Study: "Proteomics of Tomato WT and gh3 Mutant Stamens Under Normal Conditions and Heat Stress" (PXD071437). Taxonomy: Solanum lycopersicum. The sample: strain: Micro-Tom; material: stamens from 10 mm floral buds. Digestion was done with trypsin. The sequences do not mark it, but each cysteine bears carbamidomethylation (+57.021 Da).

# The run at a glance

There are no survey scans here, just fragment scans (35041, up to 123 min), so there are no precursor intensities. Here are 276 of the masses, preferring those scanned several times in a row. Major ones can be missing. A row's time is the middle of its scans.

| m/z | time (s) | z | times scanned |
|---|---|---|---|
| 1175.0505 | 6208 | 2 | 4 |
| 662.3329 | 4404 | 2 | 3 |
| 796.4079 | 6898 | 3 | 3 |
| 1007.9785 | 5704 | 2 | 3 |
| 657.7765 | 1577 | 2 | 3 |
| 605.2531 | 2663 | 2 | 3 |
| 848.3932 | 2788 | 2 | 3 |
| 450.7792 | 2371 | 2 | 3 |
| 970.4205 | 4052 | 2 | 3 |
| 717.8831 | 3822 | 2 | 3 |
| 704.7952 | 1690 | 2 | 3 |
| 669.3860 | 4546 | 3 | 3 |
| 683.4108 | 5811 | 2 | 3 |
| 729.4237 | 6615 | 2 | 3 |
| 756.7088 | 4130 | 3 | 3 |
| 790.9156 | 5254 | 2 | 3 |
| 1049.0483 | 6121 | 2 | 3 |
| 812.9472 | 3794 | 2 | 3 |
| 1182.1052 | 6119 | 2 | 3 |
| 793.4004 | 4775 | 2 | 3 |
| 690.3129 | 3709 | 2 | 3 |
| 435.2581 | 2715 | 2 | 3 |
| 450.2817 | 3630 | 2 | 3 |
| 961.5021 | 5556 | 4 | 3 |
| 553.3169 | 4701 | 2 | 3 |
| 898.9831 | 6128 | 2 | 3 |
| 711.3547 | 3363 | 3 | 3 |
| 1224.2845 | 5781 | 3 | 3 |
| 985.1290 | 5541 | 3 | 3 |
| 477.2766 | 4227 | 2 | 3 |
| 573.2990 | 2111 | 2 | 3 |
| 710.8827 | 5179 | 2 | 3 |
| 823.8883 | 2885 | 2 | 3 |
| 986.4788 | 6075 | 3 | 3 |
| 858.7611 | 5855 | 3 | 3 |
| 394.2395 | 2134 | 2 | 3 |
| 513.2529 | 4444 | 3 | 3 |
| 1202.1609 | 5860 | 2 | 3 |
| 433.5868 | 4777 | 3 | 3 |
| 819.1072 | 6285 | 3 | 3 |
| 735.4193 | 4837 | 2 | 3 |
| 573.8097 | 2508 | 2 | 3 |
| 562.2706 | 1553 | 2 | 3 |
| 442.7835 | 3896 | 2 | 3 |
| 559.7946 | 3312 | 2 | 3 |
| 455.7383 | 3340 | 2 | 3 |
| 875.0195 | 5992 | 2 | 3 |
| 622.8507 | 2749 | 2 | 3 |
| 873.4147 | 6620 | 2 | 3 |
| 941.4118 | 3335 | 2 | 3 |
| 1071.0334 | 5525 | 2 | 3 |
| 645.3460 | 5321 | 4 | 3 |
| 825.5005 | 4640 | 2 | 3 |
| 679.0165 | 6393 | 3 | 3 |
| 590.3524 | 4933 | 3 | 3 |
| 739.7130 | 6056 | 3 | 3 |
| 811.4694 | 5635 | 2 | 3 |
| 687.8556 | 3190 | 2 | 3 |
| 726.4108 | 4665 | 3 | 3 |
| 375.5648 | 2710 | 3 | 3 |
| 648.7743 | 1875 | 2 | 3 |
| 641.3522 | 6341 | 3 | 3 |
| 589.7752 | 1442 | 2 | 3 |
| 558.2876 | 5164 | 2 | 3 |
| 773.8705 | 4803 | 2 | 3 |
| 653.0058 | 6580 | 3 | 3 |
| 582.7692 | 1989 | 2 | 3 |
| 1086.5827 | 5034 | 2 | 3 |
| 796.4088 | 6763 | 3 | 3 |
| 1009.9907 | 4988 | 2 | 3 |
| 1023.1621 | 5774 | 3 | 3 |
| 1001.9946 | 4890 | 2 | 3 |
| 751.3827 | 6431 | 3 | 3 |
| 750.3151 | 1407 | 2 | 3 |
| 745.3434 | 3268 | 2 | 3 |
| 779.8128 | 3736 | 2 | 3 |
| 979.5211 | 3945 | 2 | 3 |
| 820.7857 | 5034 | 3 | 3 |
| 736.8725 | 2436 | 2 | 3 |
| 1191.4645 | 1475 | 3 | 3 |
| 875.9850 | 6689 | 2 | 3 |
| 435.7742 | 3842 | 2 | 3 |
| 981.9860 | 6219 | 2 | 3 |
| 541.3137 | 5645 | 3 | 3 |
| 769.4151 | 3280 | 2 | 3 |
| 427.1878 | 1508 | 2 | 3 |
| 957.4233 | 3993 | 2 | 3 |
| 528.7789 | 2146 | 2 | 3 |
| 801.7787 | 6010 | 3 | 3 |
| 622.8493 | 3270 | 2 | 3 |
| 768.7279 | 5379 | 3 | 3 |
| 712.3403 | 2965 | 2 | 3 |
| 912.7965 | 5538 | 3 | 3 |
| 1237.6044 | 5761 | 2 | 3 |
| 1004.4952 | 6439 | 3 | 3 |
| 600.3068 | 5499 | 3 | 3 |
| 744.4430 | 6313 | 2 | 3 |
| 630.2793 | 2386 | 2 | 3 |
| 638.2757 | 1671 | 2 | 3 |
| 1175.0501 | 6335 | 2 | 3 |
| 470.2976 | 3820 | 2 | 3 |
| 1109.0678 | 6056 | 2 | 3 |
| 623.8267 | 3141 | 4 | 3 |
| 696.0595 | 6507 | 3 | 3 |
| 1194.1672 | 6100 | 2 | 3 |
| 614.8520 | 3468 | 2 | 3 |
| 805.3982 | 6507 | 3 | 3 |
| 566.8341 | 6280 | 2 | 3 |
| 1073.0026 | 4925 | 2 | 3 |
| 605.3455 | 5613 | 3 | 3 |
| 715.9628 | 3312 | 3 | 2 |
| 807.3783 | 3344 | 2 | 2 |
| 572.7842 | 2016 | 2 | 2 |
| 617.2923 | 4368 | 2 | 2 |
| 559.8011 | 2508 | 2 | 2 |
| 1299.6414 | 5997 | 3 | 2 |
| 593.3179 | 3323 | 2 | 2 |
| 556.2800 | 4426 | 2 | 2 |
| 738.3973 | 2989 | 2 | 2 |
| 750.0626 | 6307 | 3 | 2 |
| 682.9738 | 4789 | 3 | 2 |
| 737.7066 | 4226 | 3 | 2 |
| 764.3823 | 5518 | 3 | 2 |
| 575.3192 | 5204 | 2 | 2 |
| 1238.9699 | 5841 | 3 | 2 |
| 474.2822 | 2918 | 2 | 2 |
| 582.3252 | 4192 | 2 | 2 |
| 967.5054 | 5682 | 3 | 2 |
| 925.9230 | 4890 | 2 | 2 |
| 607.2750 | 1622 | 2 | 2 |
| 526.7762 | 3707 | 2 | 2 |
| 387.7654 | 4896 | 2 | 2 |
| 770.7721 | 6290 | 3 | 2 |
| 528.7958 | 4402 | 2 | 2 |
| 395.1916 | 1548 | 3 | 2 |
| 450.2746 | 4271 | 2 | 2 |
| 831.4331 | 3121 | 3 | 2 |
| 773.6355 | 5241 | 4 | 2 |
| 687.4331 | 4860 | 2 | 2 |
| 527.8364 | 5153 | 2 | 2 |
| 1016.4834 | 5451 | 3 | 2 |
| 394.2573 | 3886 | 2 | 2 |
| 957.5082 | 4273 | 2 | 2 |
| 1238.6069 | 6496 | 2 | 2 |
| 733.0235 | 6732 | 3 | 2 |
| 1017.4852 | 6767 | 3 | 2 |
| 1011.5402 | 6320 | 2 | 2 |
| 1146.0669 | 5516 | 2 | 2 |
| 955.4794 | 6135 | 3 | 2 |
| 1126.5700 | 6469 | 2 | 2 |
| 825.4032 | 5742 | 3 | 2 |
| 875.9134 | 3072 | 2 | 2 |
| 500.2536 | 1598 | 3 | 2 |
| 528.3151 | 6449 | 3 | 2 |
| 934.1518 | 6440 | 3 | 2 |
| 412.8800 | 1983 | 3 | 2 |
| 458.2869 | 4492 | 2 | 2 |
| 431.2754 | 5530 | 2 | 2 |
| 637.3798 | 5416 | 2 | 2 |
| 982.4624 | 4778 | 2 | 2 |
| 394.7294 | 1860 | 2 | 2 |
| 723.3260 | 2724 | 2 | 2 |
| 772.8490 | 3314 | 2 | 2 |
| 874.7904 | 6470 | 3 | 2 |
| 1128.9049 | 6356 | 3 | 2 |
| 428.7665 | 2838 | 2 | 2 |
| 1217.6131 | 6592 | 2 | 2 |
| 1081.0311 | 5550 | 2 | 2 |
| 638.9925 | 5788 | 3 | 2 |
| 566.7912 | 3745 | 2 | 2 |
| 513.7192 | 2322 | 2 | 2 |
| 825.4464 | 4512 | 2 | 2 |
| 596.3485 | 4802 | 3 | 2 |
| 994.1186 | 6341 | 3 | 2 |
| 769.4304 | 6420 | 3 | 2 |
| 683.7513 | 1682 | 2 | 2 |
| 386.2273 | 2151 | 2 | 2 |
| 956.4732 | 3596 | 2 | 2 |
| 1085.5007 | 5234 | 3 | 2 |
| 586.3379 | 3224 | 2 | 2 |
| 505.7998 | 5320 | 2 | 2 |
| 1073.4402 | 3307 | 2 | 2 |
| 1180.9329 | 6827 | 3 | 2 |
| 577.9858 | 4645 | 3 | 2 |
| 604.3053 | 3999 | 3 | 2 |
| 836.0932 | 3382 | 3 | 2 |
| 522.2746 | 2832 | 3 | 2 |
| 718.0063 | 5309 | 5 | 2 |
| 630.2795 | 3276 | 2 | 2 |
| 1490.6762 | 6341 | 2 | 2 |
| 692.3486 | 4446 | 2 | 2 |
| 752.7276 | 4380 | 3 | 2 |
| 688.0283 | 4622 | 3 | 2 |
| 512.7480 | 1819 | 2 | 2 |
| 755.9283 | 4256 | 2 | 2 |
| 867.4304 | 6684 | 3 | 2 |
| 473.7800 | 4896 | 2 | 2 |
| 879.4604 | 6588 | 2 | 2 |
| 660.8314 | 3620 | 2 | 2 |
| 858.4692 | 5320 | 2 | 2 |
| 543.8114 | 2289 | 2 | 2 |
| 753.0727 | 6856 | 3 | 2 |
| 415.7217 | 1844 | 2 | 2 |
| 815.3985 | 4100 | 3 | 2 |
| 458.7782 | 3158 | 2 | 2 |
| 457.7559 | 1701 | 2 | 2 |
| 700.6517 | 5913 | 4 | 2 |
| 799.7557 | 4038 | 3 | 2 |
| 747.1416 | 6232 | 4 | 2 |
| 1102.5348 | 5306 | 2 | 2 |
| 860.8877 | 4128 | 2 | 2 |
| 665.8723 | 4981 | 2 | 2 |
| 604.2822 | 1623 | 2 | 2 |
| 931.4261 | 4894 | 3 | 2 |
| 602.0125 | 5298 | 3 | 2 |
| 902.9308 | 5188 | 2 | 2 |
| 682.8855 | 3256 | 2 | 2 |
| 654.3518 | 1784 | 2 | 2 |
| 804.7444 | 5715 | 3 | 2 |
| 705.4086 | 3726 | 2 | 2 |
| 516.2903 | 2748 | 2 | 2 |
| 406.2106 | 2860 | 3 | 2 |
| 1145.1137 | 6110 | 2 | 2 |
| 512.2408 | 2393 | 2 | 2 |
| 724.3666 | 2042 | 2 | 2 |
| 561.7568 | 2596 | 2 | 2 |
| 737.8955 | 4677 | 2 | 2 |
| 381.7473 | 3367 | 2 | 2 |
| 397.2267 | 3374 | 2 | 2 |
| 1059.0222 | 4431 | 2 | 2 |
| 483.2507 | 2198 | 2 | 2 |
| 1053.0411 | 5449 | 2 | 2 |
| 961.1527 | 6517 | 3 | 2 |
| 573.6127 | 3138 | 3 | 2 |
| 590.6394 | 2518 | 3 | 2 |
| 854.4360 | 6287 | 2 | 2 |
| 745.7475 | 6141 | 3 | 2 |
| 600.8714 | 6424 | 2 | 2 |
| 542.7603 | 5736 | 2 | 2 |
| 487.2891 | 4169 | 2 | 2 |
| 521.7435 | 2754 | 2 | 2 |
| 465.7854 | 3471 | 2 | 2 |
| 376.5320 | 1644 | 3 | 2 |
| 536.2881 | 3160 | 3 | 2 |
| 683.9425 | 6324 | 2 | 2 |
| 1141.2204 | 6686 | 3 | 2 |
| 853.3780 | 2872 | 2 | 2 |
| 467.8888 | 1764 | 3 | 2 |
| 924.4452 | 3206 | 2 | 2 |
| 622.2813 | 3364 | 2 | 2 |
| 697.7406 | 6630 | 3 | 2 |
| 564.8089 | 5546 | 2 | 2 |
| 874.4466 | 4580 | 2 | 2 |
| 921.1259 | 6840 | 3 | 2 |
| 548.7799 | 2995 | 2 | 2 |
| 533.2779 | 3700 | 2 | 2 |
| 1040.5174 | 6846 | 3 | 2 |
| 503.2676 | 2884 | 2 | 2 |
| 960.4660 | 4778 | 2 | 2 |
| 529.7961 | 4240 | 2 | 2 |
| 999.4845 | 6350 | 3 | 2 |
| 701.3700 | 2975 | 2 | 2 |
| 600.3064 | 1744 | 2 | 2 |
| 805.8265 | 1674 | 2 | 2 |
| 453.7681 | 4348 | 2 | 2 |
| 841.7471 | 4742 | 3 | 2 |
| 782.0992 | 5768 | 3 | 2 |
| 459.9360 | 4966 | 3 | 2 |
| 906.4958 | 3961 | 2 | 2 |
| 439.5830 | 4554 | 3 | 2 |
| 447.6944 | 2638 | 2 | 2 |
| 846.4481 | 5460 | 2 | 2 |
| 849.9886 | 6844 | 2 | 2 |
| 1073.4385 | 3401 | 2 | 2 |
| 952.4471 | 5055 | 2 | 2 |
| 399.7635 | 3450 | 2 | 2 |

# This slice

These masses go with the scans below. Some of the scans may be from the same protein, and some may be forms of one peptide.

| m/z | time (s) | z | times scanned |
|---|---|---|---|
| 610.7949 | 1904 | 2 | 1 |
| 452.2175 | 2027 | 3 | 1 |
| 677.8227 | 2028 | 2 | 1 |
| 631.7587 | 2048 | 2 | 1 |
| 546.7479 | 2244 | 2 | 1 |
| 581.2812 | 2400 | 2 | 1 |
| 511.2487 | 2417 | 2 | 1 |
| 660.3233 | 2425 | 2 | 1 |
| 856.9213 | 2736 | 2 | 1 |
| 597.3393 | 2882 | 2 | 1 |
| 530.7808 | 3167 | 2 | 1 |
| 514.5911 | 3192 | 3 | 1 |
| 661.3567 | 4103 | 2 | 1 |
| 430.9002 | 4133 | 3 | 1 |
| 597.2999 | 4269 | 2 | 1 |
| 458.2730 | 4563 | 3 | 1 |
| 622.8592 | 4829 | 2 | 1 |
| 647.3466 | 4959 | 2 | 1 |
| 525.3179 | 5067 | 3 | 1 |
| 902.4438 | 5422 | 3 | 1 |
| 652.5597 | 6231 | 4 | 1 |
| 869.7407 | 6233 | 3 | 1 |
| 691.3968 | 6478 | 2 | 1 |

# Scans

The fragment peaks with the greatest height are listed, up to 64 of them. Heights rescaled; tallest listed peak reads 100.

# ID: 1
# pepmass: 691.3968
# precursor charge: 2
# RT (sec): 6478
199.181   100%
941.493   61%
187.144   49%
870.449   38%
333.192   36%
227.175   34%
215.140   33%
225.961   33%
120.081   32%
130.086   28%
Suggested sequence: LLTLAAVYGFWK 0.90
Protein: Sucrose synthase (P49037)
Fragment ions:
ion	m/z
imm F	120.081
y1-NH3+	130.086
LT-CO internal	187.144
a2+	199.181
LT internal	215.140
b2+	227.175
y2+	333.192
y7+	870.449
y8+	941.493

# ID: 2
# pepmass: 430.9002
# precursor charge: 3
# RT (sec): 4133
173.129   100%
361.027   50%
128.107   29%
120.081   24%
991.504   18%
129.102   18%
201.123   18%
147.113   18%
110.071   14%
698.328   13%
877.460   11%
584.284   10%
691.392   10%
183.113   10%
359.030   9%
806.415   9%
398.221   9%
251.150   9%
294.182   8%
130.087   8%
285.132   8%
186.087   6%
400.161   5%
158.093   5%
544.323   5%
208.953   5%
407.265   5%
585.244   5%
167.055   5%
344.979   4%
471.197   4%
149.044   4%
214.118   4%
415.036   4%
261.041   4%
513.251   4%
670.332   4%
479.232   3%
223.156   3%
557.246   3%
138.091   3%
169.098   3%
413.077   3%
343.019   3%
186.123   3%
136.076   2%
Suggested sequence: VTVNADFHLFK 0.99
Protein: Eukaryotic translation initiation factor isoform 4E (eIFiso4E, A0A3Q7I7R4)
Fragment ions:
ion	m/z
imm H	110.071
imm F	120.081
y1-H2O+	129.102
y1-NH3+	130.087
y1+	147.113
NA-CO internal	158.093
a2+	173.129
b2-H2O+	183.113
NA internal	186.087
VN-CO internal	186.123
b2+	201.123
VN internal	214.118
HL-CO internal	223.156
HL internal	251.150
FH internal	285.132
y2+	294.182
FHL internal	398.221
DFH internal	400.161
y3+	407.265
ADFH internal	471.197
y4+	544.323
y5+	691.392
y6+	806.415
y7+	877.460
y8+	991.504

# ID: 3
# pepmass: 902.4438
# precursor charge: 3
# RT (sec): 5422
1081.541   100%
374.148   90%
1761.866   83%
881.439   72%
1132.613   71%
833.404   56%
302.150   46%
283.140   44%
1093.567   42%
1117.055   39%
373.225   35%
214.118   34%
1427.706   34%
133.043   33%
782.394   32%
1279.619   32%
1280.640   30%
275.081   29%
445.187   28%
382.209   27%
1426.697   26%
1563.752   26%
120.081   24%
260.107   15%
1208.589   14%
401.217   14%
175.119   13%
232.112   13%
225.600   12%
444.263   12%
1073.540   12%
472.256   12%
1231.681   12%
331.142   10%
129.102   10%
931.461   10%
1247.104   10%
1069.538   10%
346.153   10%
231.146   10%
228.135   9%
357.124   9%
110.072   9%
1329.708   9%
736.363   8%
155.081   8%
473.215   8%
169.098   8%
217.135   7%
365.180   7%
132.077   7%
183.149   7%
Suggested sequence: VNCVAPGFVPTHFADFITSNEQVR 0.99
Protein: Tropinone reductase-like 3 (LOC101264111, A0A3Q7GRP7)
Fragment ions:
ion	m/z
imm H	110.072
imm F	120.081
imm C(cam)	133.043
PG internal	155.081
AP internal	169.098
y1+	175.119
b2+	214.118
QV internal	228.135
CV-CO internal	232.112
CV internal	260.107
NC internal	275.081
PGF internal	302.150
CVA internal	331.142
a3+	346.153
b3-NH3+	357.124
b3+	374.148
PGFV internal	401.217
NCVA internal	445.187
b4+	473.215
y13++	782.394
y7+	833.404
y15++	881.439
y19++	1081.541
y9+	1093.567
y20++	1117.055
y10+	1208.589
b12+	1279.619
b13+	1426.697
b13+ M+1	1427.706
y13+	1563.752
y15+	1761.866

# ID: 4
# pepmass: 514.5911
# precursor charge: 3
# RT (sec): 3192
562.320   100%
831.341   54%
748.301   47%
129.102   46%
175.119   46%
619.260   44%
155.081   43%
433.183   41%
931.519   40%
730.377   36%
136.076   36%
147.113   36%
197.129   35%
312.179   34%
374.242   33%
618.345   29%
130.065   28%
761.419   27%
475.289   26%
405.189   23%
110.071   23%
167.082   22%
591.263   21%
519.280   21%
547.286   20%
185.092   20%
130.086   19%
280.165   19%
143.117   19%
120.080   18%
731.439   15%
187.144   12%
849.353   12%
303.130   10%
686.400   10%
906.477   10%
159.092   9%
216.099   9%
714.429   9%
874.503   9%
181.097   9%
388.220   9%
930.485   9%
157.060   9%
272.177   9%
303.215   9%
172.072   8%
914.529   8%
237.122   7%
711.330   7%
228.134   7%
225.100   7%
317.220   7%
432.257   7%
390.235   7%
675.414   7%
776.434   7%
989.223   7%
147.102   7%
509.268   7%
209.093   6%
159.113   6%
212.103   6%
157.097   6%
Suggested sequence: EPSHWETISTGGLK 0.90
Protein: Sucrose synthase (P49037)
Fragment ions:
ion	m/z
imm H	110.071
y1-H2O+	129.102
y1-NH3+	130.086
y1+	147.113
imm W	159.092
y3++	159.113
b2-H2O+	209.093
TGG internal	216.099
GGL internal	228.134
STGG internal	303.130
y3+	317.220
y4+	374.242
b4-H2O+	433.183
y5+	475.289
y6+	562.320
b5-H2O+	619.260
b6-H2O+	748.301
b7-H2O+	849.353

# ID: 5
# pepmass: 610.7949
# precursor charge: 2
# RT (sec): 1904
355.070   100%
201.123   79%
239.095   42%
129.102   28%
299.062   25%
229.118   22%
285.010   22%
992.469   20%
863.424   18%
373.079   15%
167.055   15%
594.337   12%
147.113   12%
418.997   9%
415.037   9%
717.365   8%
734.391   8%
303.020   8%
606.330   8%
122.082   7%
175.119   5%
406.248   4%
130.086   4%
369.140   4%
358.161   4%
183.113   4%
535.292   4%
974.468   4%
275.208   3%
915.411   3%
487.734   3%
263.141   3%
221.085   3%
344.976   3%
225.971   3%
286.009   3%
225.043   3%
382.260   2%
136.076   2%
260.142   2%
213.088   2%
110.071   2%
Suggested sequence: DLEEQAEMKK 0.99
Protein: Sucrose synthase (P49037)
Fragment ions:
ion	m/z
y1-H2O+	129.102
y1-NH3+	130.086
y1+	147.113
a2+	201.123
b2+	229.118
y2+	275.208
b3+	358.161
y3+	406.248
y8-H2O++	487.734
y4+	535.292
y5+	606.330
y6-NH3+	717.365
y6+	734.391
y7+	863.424
y8-H2O+	974.468
y8+	992.469

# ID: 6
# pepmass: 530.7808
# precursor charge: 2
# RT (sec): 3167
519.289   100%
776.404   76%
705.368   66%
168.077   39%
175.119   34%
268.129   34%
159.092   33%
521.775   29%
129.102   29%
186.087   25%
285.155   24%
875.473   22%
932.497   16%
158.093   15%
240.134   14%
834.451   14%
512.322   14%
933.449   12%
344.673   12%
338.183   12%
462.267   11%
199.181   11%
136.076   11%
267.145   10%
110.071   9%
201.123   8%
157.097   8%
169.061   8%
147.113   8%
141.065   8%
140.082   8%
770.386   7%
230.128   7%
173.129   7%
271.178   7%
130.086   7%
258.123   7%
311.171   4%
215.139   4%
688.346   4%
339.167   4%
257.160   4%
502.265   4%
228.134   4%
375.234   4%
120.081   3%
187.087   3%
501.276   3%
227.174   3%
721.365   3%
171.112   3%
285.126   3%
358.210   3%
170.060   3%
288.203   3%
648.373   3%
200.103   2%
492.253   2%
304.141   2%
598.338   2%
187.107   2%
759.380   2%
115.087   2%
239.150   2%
Suggested sequence: QGVAWGSSLR 0.99
Protein: Eukaryotic translation initiation factor isoform 4E (eIFiso4E, A0A3Q7I7R4)
Fragment ions:
ion	m/z
GV-CO internal	129.102
GV internal	157.097
a2+	158.093
imm W	159.092
b2-H2O+	168.077
b2-NH3+	169.061
VA internal	171.112
SL-CO internal	173.129
y1+	175.119
b2+	186.087
SL internal	201.123
GVA internal	228.134
AW-CO internal	230.128
a3+	257.160
AW internal	258.123
b3-H2O+	267.145
b3-NH3+	268.129
y2-NH3+	271.178
b3+	285.155
y2+	288.203
b4-H2O+	338.183
b4-NH3+	339.167
y6-NH3++	344.673
y3-NH3+	358.210
y3+	375.234
y4+	462.267
y5-H2O+	501.276
y5-NH3+	502.265
y5+	519.289
precursor-H2O++	521.775
y6-NH3+	688.346
y6+	705.368
y7-NH3+	759.380
y7+	776.404
y8+	875.473
y9+	932.497

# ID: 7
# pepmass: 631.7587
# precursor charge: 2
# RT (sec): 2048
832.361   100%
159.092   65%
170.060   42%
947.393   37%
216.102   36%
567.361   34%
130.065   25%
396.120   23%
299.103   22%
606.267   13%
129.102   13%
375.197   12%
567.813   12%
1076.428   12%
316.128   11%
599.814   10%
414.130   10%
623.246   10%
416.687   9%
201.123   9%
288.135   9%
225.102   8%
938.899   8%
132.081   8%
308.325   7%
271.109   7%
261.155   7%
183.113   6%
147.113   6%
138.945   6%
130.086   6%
Suggested sequence: WEDPECANGGK 0.99
Protein: Eukaryotic translation initiation factor isoform 4E (eIFiso4E, A0A3Q7I7R4)
Fragment ions:
ion	m/z
y1-H2O+	129.102
y1-NH3+	130.086
y1+	147.113
imm W	159.092
y3+	261.155
a2+	288.135
b2+	316.128
y4+	375.197
y8++	416.687
y6+	606.267
precursor-NH3++	623.246
y8+	832.361
y9+	947.393
y10+	1076.428

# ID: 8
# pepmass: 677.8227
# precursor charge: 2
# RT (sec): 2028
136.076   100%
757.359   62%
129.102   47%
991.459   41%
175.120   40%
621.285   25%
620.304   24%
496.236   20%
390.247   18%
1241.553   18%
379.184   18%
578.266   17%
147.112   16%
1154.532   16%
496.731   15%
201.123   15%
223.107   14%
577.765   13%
Suggested sequence: ISYSFHDDSKR 0.99
Protein: Eukaryotic translation initiation factor isoform 4E (eIFiso4E, A0A3Q7I7R4)
Fragment ions:
ion	m/z
imm Y	136.076
y1+	175.120
b2+	201.123
y6++	379.184
y3+	390.247
y8++	496.236
y9++	577.765
y9++ M+1	578.266
y5+	620.304
y10++	621.285
y6+	757.359
y8+	991.459
y9+	1154.532
y10+	1241.553

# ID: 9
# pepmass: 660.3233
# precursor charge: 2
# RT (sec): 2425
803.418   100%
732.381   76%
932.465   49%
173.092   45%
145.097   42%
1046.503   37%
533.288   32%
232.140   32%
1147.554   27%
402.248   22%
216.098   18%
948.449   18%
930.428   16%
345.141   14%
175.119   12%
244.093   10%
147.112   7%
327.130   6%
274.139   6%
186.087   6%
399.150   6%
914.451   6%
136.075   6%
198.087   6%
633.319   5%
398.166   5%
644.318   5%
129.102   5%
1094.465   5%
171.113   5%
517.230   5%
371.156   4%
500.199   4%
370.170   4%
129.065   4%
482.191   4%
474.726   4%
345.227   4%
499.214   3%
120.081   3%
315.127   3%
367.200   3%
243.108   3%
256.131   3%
Suggested sequence: TATNEAAQMGIGR 0.99
Protein: Eukaryotic translation initiation factor isoform 4E (eIFiso4E, A0A3Q7I7R4)
Fragment ions:
ion	m/z
a2+	145.097
GI internal	171.113
b2+	173.092
y1+	175.119
TN-H2O internal	198.087
TN internal	216.098
y2+	232.140
NE internal	244.093
b3-H2O+	256.131
b3+	274.139
TNE-H2O internal	327.130
TNE internal	345.141
y3+	345.227
b4-H2O+	370.170
b4-NH3+	371.156
y4+	402.248
b5-H2O+	499.214
b5-NH3+	500.199
b5+	517.230
y5+	533.288
y6-NH3+	644.318
y7+	732.381
y8+	803.418
y9-H2O+	914.451
y9+	932.465
y10+	1046.503
y11+	1147.554

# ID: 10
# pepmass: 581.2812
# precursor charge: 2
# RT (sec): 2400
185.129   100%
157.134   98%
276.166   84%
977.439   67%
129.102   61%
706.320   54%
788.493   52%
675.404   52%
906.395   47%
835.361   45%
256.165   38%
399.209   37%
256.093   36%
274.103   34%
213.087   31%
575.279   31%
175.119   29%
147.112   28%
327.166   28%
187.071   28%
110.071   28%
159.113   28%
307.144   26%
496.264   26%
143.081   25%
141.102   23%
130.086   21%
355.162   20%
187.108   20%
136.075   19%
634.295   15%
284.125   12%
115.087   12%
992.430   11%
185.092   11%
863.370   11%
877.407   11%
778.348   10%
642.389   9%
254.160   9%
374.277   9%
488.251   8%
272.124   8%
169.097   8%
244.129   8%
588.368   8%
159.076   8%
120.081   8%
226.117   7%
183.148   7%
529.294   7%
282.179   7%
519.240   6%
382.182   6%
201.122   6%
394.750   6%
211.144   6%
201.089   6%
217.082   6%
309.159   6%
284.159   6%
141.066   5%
Suggested sequence: ALAAEMSPDTR 0.99
Protein: Tropinone reductase-like 3 (LOC101264111, A0A3Q7GRP7)
Fragment ions:
ion	m/z
AA-CO internal	115.087
AA internal	143.081
a2+	157.134
y1+	175.119
SP internal	185.092
b2+	185.129
AE internal	201.089
PD internal	213.087
DT internal	217.082
b3+	256.165
AAE internal	272.124
y2+	276.166
y4+	488.251
y5+	575.279
y6+	706.320
y7+	835.361
y8+	906.395
y9+	977.439

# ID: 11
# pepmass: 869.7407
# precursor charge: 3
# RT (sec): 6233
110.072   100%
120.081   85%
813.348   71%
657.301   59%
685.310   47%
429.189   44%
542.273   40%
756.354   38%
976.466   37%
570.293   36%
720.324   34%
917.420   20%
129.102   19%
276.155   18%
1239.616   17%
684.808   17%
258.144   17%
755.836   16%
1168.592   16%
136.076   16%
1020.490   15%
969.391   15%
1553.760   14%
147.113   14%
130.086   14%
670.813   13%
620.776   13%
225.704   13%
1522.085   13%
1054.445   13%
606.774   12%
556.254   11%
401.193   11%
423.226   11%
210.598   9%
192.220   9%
Suggested sequence: SGFHIDPYHGEQAADLLADFFEK 0.99
Protein: Sucrose synthase (P49037)
Fragment ions:
ion	m/z
imm H	110.072
imm F	120.081
y1-H2O+	129.102
y1-NH3+	130.086
imm Y	136.076
y1+	147.113
y2-H2O+	258.144
y2+	276.155
a4+	401.193
y3+	423.226
b4+	429.189
b5+	542.273
b10++	556.254
y4+	570.293
b11++	620.776
b6+	657.301
b12++	684.808
y5+	685.310
b13++	720.324
b14++	755.836
y6+	756.354
b15++	813.348
b8+	917.420
y10+	1168.592
y11+	1239.616
y14+	1553.760

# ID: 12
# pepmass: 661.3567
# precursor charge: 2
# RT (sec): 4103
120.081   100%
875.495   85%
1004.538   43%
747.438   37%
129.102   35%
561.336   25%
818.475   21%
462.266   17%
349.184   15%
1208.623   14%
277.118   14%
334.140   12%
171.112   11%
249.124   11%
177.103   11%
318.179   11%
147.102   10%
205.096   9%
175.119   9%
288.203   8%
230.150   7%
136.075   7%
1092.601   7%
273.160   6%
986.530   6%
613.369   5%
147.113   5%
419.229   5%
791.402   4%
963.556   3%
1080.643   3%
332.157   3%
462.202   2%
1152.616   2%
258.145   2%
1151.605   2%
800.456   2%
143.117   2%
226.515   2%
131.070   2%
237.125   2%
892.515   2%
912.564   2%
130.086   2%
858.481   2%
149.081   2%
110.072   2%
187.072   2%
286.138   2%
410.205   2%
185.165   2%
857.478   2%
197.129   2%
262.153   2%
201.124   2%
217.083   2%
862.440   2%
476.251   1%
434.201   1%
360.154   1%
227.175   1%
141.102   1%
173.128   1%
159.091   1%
Suggested sequence: LGFEGASVVISSR 0.99
Protein: Tropinone reductase-like 3 (LOC101264111, A0A3Q7GRP7)
Fragment ions:
ion	m/z
imm F	120.081
a2+	143.117
b2+	171.112
IS-CO internal	173.128
y1+	175.119
GF-CO internal	177.103
EG internal	187.072
IS internal	201.124
GF internal	205.096
FE-CO internal	249.124
ASV internal	258.145
y2+	262.153
FE internal	277.118
b3+	318.179
y3-NH3+	332.157
GFE internal	334.140
y3+	349.184
y4+	462.266
y5+	561.336
y7+	747.438
y8-H2O+	800.456
y8+	818.475
y9-H2O+	857.478
y9-H2O+ M+1	858.481
y9+	875.495
y10-H2O+	986.530
y10+	1004.538
y11+	1151.605
y11+ M+1	1152.616
y12+	1208.623

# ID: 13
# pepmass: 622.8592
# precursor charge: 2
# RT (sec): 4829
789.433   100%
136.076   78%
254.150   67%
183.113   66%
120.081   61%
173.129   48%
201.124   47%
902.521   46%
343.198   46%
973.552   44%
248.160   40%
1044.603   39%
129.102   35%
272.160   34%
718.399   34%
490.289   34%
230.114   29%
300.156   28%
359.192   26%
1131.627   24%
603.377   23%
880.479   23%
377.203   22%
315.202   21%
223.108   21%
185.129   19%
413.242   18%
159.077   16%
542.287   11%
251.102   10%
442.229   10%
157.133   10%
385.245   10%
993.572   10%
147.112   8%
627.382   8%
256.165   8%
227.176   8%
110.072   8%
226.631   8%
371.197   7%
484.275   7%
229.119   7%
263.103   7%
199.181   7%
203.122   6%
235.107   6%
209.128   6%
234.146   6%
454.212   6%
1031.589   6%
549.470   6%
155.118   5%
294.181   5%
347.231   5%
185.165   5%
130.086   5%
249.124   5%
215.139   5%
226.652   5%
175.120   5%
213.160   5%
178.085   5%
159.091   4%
Suggested sequence: LSAAIADILETK 0.99
Protein: Macrophage migration inhibitory factor homolog (A0A3Q7IIS3)
Fragment ions:
ion	m/z
y1-H2O+	129.102
y1-NH3+	130.086
y1+	147.112
AI-CO internal	157.133
SA internal	159.077
a2+	173.129
b2-H2O+	183.113
AI internal	185.129
IL-CO internal	199.181
b2+	201.124
IL internal	227.176
DI internal	229.119
SAA internal	230.114
y2+	248.160
b3-H2O+	254.150
AAI internal	256.165
b3+	272.160
IAD internal	300.156
a4+	315.202
b4+	343.198
y3-H2O+	359.192
y3+	377.203
IADI internal	413.242
y4+	490.289
y5+	603.377
y6+	718.399
y7+	789.433
y8+	902.521
y9+	973.552
y10+	1044.603
y11+	1131.627

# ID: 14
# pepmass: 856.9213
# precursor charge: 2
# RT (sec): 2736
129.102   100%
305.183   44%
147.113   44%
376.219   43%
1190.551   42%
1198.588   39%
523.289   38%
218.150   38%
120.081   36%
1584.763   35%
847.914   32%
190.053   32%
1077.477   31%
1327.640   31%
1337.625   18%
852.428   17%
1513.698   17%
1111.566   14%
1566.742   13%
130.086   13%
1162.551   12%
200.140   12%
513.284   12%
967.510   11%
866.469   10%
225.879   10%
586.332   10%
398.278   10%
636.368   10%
Suggested sequence: unknown

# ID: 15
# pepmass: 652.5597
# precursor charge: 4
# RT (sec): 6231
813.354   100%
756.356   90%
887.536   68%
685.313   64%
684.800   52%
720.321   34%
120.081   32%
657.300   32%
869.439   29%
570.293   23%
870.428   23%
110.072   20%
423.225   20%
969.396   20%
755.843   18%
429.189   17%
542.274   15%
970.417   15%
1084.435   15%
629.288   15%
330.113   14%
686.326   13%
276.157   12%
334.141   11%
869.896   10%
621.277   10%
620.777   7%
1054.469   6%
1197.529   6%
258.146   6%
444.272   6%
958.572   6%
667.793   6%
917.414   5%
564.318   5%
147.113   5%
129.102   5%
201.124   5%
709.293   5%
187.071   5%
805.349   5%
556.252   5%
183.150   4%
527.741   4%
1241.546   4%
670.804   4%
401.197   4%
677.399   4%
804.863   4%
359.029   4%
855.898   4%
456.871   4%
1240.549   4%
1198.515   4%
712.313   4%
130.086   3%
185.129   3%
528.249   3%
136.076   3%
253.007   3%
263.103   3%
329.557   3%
Same neutral mass as scan 11, at another charge and at about the same time. Shared peaks include that scan's b14++, b15++, y1+, y2+, y3+, y4+, y5+ and y6+.
Suggested sequence: SGFHIDPYHGEQAADLLADFFEK 0.99
Protein: Sucrose synthase (P49037)
Fragment ions:
ion	m/z
imm H	110.072
imm F	120.081
y1-H2O+	129.102
y1-NH3+	130.086
imm Y	136.076
y1+	147.113
LA internal	185.129
GE internal	187.071
y2-H2O+	258.146
DF internal	263.103
y2+	276.157
ADF internal	334.141
y3+	423.225
b4+	429.189
b12+++	456.871
b9++	527.741
b5+	542.274
b10++	556.252
y4+	570.293
b11++	620.777
b6+	657.300
b12++	684.800
y5+	685.313
b13++	720.321
b14++	755.843
y6+	756.356
b15++	813.354
y7+	869.439
b16++	869.896
b8+	917.414
b9+	1054.469
b11+	1240.549
b11+ M+1	1241.546

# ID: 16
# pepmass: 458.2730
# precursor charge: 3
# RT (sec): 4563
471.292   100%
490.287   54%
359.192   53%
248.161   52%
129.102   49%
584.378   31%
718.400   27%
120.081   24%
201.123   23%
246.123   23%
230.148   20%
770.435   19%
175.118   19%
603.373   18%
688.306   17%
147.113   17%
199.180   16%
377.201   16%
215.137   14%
Relative to scan 13, the neutral mass is about 128.09 Da heavier. Recurring here: that scan's y1+, y2+, y3+, y4+, y5+ and y6+. Shifted by that mass: scan 13's b4+ to 471.292 (b5+ here).
Suggested sequence: KLSAAIADILETK 0.99
Protein: Macrophage migration inhibitory factor homolog (A0A3Q7IIS3)
Fragment ions:
ion	m/z
y1-H2O+	129.102
y1+	147.113
LS internal	201.123
y2-H2O+	230.148
y2+	248.161
y3-H2O+	359.192
y3+	377.201
b5+	471.292
y4+	490.287
b6+	584.378
y5+	603.373
y6+	718.400
b8+	770.435

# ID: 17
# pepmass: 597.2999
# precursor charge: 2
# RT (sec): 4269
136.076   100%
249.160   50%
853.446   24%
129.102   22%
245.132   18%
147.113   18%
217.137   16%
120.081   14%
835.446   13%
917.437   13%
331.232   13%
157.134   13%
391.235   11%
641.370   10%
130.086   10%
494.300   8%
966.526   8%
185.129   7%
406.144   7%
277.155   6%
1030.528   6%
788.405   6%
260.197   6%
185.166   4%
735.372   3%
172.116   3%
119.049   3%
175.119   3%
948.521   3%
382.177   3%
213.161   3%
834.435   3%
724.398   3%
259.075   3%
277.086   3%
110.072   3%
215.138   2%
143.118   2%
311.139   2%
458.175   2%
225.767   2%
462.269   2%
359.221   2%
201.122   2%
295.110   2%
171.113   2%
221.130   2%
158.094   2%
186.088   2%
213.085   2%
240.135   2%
Suggested sequence: YLEM(+15.99)FYALK 0.99
Protein: Sucrose synthase (P49037)
Fragment ions:
ion	m/z
imm F	120.081
y1-H2O+	129.102
y1-NH3+	130.086
imm Y	136.076
y1+	147.113
AL-CO internal	157.134
AL internal	185.129
a2+	249.160
EM(+15.99)-H2O internal	259.075
y2+	260.197
EM(+15.99) internal	277.086
b2+	277.155
M(+15.99)F internal	295.110
FY internal	311.139
y3+	331.232
FYA internal	382.177
M(+15.99)FY internal	458.175
y4+	494.300
y5+	641.370
y6-CH4SO+	724.398
y6+	788.405
y7-CH4SO+	853.446
y7+	917.437
y8-CH4SO+	966.526
y8+	1030.528

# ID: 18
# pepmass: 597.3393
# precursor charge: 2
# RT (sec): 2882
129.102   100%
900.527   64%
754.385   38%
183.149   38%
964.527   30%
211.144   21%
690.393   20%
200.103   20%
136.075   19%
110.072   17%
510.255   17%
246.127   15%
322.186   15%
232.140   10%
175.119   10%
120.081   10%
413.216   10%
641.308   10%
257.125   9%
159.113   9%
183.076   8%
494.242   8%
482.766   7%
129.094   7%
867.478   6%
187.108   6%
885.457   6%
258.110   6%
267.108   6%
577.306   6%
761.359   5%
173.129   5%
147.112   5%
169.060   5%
Suggested sequence: TKPILFTM(+15.99)AR 0.95
Protein: Sucrose synthase (P49037)
Fragment ions:
ion	m/z
imm F	120.081
y1+	175.119
y8++	482.766
y4+	494.242
y5-CH4SO+	577.306
y5+	641.308
y6-CH4SO+	690.393
y6+	754.385
y7+	867.478
y8-CH4SO+	900.527
y8+	964.527

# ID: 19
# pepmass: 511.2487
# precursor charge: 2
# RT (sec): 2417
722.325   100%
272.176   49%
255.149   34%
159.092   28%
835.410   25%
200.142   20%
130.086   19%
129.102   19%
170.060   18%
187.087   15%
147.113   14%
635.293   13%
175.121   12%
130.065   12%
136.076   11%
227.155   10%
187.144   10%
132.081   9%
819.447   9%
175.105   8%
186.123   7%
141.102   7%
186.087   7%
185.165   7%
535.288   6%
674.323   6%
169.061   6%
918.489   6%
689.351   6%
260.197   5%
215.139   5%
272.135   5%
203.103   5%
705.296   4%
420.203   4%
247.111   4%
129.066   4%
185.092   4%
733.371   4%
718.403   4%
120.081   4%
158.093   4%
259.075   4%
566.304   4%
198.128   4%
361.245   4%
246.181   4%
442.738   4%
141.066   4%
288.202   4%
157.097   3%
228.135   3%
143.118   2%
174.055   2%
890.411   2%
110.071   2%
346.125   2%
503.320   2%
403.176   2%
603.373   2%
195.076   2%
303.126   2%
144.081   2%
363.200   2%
Suggested sequence: WISSQMNR 0.99
Protein: Sucrose synthase (P49037)
Fragment ions:
ion	m/z
y1-NH3+	158.093
imm W	159.092
y1+	175.121
y2-NH3+	272.135
a2+	272.176
y3-NH3+	403.176
y3+	420.203
y5+	635.293
y6-NH3+	705.296
y6+	722.325
y7+	835.410

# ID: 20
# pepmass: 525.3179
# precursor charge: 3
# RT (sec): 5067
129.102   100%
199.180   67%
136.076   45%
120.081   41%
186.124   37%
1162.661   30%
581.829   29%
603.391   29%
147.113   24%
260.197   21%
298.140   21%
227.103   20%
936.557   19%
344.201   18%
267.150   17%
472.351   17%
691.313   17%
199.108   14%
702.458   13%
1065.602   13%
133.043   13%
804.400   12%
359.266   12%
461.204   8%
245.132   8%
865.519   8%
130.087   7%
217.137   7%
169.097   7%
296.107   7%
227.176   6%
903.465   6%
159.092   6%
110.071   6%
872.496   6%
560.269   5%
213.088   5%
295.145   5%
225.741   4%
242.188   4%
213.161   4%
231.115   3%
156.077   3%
Suggested sequence: LIGKPEAYVMIVLK 0.99
Protein: Macrophage migration inhibitory factor homolog (A0A3Q7IIS3)
Fragment ions:
ion	m/z
y1-H2O+	129.102
y1-NH3+	130.087
imm Y	136.076
y1+	147.113
GK internal	186.124
PE-CO internal	199.108
a2+	199.180
IV internal	213.161
MI-CO internal	217.137
PE internal	227.103
b2+	227.176
VM internal	231.115
y2-H2O+	242.188
MI internal	245.132
y2+	260.197
PEA internal	298.140
VMI internal	344.201
y3+	359.266
PEAY internal	461.204
y4+	472.351
PEAYV internal	560.269
y10++	581.829
y5+	603.391
PEAYVM internal	691.313
y6+	702.458
y7+	865.519
b8+	872.496
y8+	936.557
y9+	1065.602
y10+	1162.661

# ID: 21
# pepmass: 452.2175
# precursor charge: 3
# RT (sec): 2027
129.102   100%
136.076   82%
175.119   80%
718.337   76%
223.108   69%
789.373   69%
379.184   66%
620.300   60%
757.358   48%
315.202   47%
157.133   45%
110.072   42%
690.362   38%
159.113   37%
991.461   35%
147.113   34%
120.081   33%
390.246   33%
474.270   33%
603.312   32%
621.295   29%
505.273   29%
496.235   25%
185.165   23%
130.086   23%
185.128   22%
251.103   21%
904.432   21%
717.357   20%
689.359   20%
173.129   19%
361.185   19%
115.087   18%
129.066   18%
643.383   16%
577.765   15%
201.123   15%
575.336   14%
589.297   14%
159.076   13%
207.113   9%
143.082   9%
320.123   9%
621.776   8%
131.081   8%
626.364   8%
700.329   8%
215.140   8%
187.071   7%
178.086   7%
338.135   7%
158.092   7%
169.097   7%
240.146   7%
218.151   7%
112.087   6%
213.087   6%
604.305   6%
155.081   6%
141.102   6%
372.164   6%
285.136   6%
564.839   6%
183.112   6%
The same neutral mass as scan 8, at another charge and at about the same time. Shared peaks include scan 8's y1+, y3+, y5+, y6+, y6++, y8+, y8++ and y9++.
Suggested sequence: ISYSFHDDSKR 0.99
Protein: Eukaryotic translation initiation factor isoform 4E (eIFiso4E, A0A3Q7I7R4)
Fragment ions:
ion	m/z
imm H	110.072
imm R-NH3	112.087
imm F	120.081
imm Y	136.076
y1-NH3+	158.092
a2+	173.129
y1+	175.119
b2-H2O+	183.112
b2+	201.123
SYS-H2O internal	320.123
SYS internal	338.135
SFH internal	372.164
y6++	379.184
y3+	390.246
y8++	496.235
y4+	505.273
y9++	577.765
y5+	620.300
y6+	757.358
y7+	904.432
y8+	991.461

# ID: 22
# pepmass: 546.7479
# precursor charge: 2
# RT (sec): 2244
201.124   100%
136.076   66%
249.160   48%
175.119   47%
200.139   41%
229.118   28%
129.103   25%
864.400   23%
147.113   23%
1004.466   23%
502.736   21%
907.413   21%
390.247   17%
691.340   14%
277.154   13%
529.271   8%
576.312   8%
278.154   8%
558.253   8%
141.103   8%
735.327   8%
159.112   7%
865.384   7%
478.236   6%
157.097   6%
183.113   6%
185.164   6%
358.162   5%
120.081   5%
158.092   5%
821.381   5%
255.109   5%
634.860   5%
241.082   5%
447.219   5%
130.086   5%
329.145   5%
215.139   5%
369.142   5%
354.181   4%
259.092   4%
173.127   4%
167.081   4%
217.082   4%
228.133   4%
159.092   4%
Against scan 5, the neutral mass is about 128.09 Da lighter. Shared peaks include scan 5's b2+, b3+ and y1+. Shifted by that mass: scan 5's y3+ to 278.154 (y2+ here), y5+ to 478.236 (y4+ here), y7+ to 735.327 (y6+ here).
Suggested sequence: DLEEQAEMK 0.80
Protein: Sucrose synthase (P49037), if the peptide is right
Fragment ions:
ion	m/z
y1-H2O+	129.103
y1-NH3+	130.086
y1+	147.113
a2+	201.124
b2+	229.118
y2+	278.154
EQA internal	329.145
b3+	358.162
y4+	478.236
y6+	735.327

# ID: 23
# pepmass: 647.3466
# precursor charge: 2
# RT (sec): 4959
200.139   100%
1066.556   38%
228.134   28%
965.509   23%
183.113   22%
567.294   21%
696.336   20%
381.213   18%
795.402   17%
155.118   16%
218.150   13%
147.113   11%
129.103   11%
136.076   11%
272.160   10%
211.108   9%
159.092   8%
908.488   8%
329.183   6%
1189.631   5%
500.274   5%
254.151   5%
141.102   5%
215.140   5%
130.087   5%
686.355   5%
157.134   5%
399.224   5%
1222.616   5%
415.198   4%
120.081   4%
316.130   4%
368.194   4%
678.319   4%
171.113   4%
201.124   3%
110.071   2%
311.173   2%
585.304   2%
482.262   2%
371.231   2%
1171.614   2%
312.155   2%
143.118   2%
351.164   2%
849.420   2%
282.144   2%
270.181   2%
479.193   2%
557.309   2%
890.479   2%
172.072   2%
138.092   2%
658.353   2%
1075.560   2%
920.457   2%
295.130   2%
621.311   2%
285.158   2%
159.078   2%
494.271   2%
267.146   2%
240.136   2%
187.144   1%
Suggested sequence: NLTGLVEWYAK 0.99
Protein: Sucrose synthase (P49037)
Fragment ions:
ion	m/z
y1-H2O+	129.103
y1-NH3+	130.087
imm Y	136.076
GL-CO internal	143.118
y1+	147.113
TG internal	159.078
imm W	159.092
GL internal	171.113
LT-CO internal	187.144
a2+	200.139
y2-NH3+	201.124
b2-NH3+	211.108
LT internal	215.140
y2+	218.150
b2+	228.134
LTG-H2O internal	254.151
GLV internal	270.181
LTG internal	272.160
b3-H2O+	311.173
b3-NH3+	312.155
EW internal	316.130
b3+	329.183
b4-H2O+	368.194
TGLV internal	371.231
y3+	381.213
GLVE internal	399.224
VEW internal	415.198
EWY internal	479.193
b5-NH3+	482.262
y4+	567.294
y5-H2O+	678.319
y5+	696.336
y6+	795.402
y7-H2O+	890.479
y7+	908.488
y8+	965.509
y9+	1066.556

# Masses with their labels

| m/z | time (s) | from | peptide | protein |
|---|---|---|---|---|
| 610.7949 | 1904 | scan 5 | DLEEQAEMKK | Sucrose synthase (P49037) |
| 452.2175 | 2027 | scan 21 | ISYSFHDDSKR | eIFiso4E |
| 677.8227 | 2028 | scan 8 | ISYSFHDDSKR | eIFiso4E |
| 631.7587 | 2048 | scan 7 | WEDPECANGGK | eIFiso4E |
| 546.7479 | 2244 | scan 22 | DLEEQAEMK (uncertain) | Sucrose synthase (P49037), if the peptide is right |
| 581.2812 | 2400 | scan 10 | ALAAEMSPDTR | Tropinone reductase-like 3 (A0A3Q7GRP7) |
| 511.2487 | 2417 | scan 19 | WISSQMNR | Sucrose synthase (P49037) |
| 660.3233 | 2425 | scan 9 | TATNEAAQMGIGR | eIFiso4E |
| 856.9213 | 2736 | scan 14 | no label | - |
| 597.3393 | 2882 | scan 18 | TKPILFTM(+15.99)AR | Sucrose synthase (P49037) |
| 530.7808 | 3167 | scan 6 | QGVAWGSSLR | eIFiso4E |
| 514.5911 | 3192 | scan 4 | EPSHWETISTGGLK | Sucrose synthase (P49037) |
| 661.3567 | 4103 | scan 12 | LGFEGASVVISSR | Tropinone reductase-like 3 (A0A3Q7GRP7) |
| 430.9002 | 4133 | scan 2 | VTVNADFHLFK | eIFiso4E |
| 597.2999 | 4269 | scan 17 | YLEM(+15.99)FYALK | Sucrose synthase (P49037) |
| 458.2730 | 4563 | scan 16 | KLSAAIADILETK | Macrophage migration inhibitory factor homolog (A0A3Q7IIS3) |
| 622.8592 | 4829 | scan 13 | LSAAIADILETK | Macrophage migration inhibitory factor homolog (A0A3Q7IIS3) |
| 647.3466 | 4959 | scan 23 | NLTGLVEWYAK | Sucrose synthase (P49037) |
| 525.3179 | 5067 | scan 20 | LIGKPEAYVMIVLK | Macrophage migration inhibitory factor homolog (A0A3Q7IIS3) |
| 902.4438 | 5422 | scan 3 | VNCVAPGFVPTHFADFITSNEQVR | Tropinone reductase-like 3 (A0A3Q7GRP7) |
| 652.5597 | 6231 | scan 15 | SGFHIDPYHGEQAADLLADFFEK | Sucrose synthase (P49037) |
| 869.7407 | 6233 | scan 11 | SGFHIDPYHGEQAADLLADFFEK | Sucrose synthase (P49037) |
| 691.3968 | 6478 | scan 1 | LLTLAAVYGFWK | Sucrose synthase (P49037) |

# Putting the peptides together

- Scans 1, 4, 5, 11, 15, 17, 18, 19 and 23: 8 peptides of Sucrose synthase (P49037). These scans cover residues 569-578, 584-594, 617-626, 642-649, 706-728, 732-745, 760-771 and 784-792 of its 805 residues. Scan 22 may belong here too.
- Scans 2, 6, 7, 8, 9 and 21: 5 peptides of Eukaryotic translation initiation factor isoform 4E (eIFiso4E, A0A3Q7I7R4). These scans cover residues 44-53, 77-87, 94-104, 157-169 and 180-190 of its 200 residues.
- Scans 3, 10 and 12: 3 peptides of Tropinone reductase-like 3 (LOC101264111, A0A3Q7GRP7). These scans cover residues 30-42 and 171-205 of its 253 residues.
- Scans 13, 16 and 20: 3 peptides of Macrophage migration inhibitory factor homolog (A0A3Q7IIS3). These scans cover residues 31-44 and 76-88 of its 136 residues.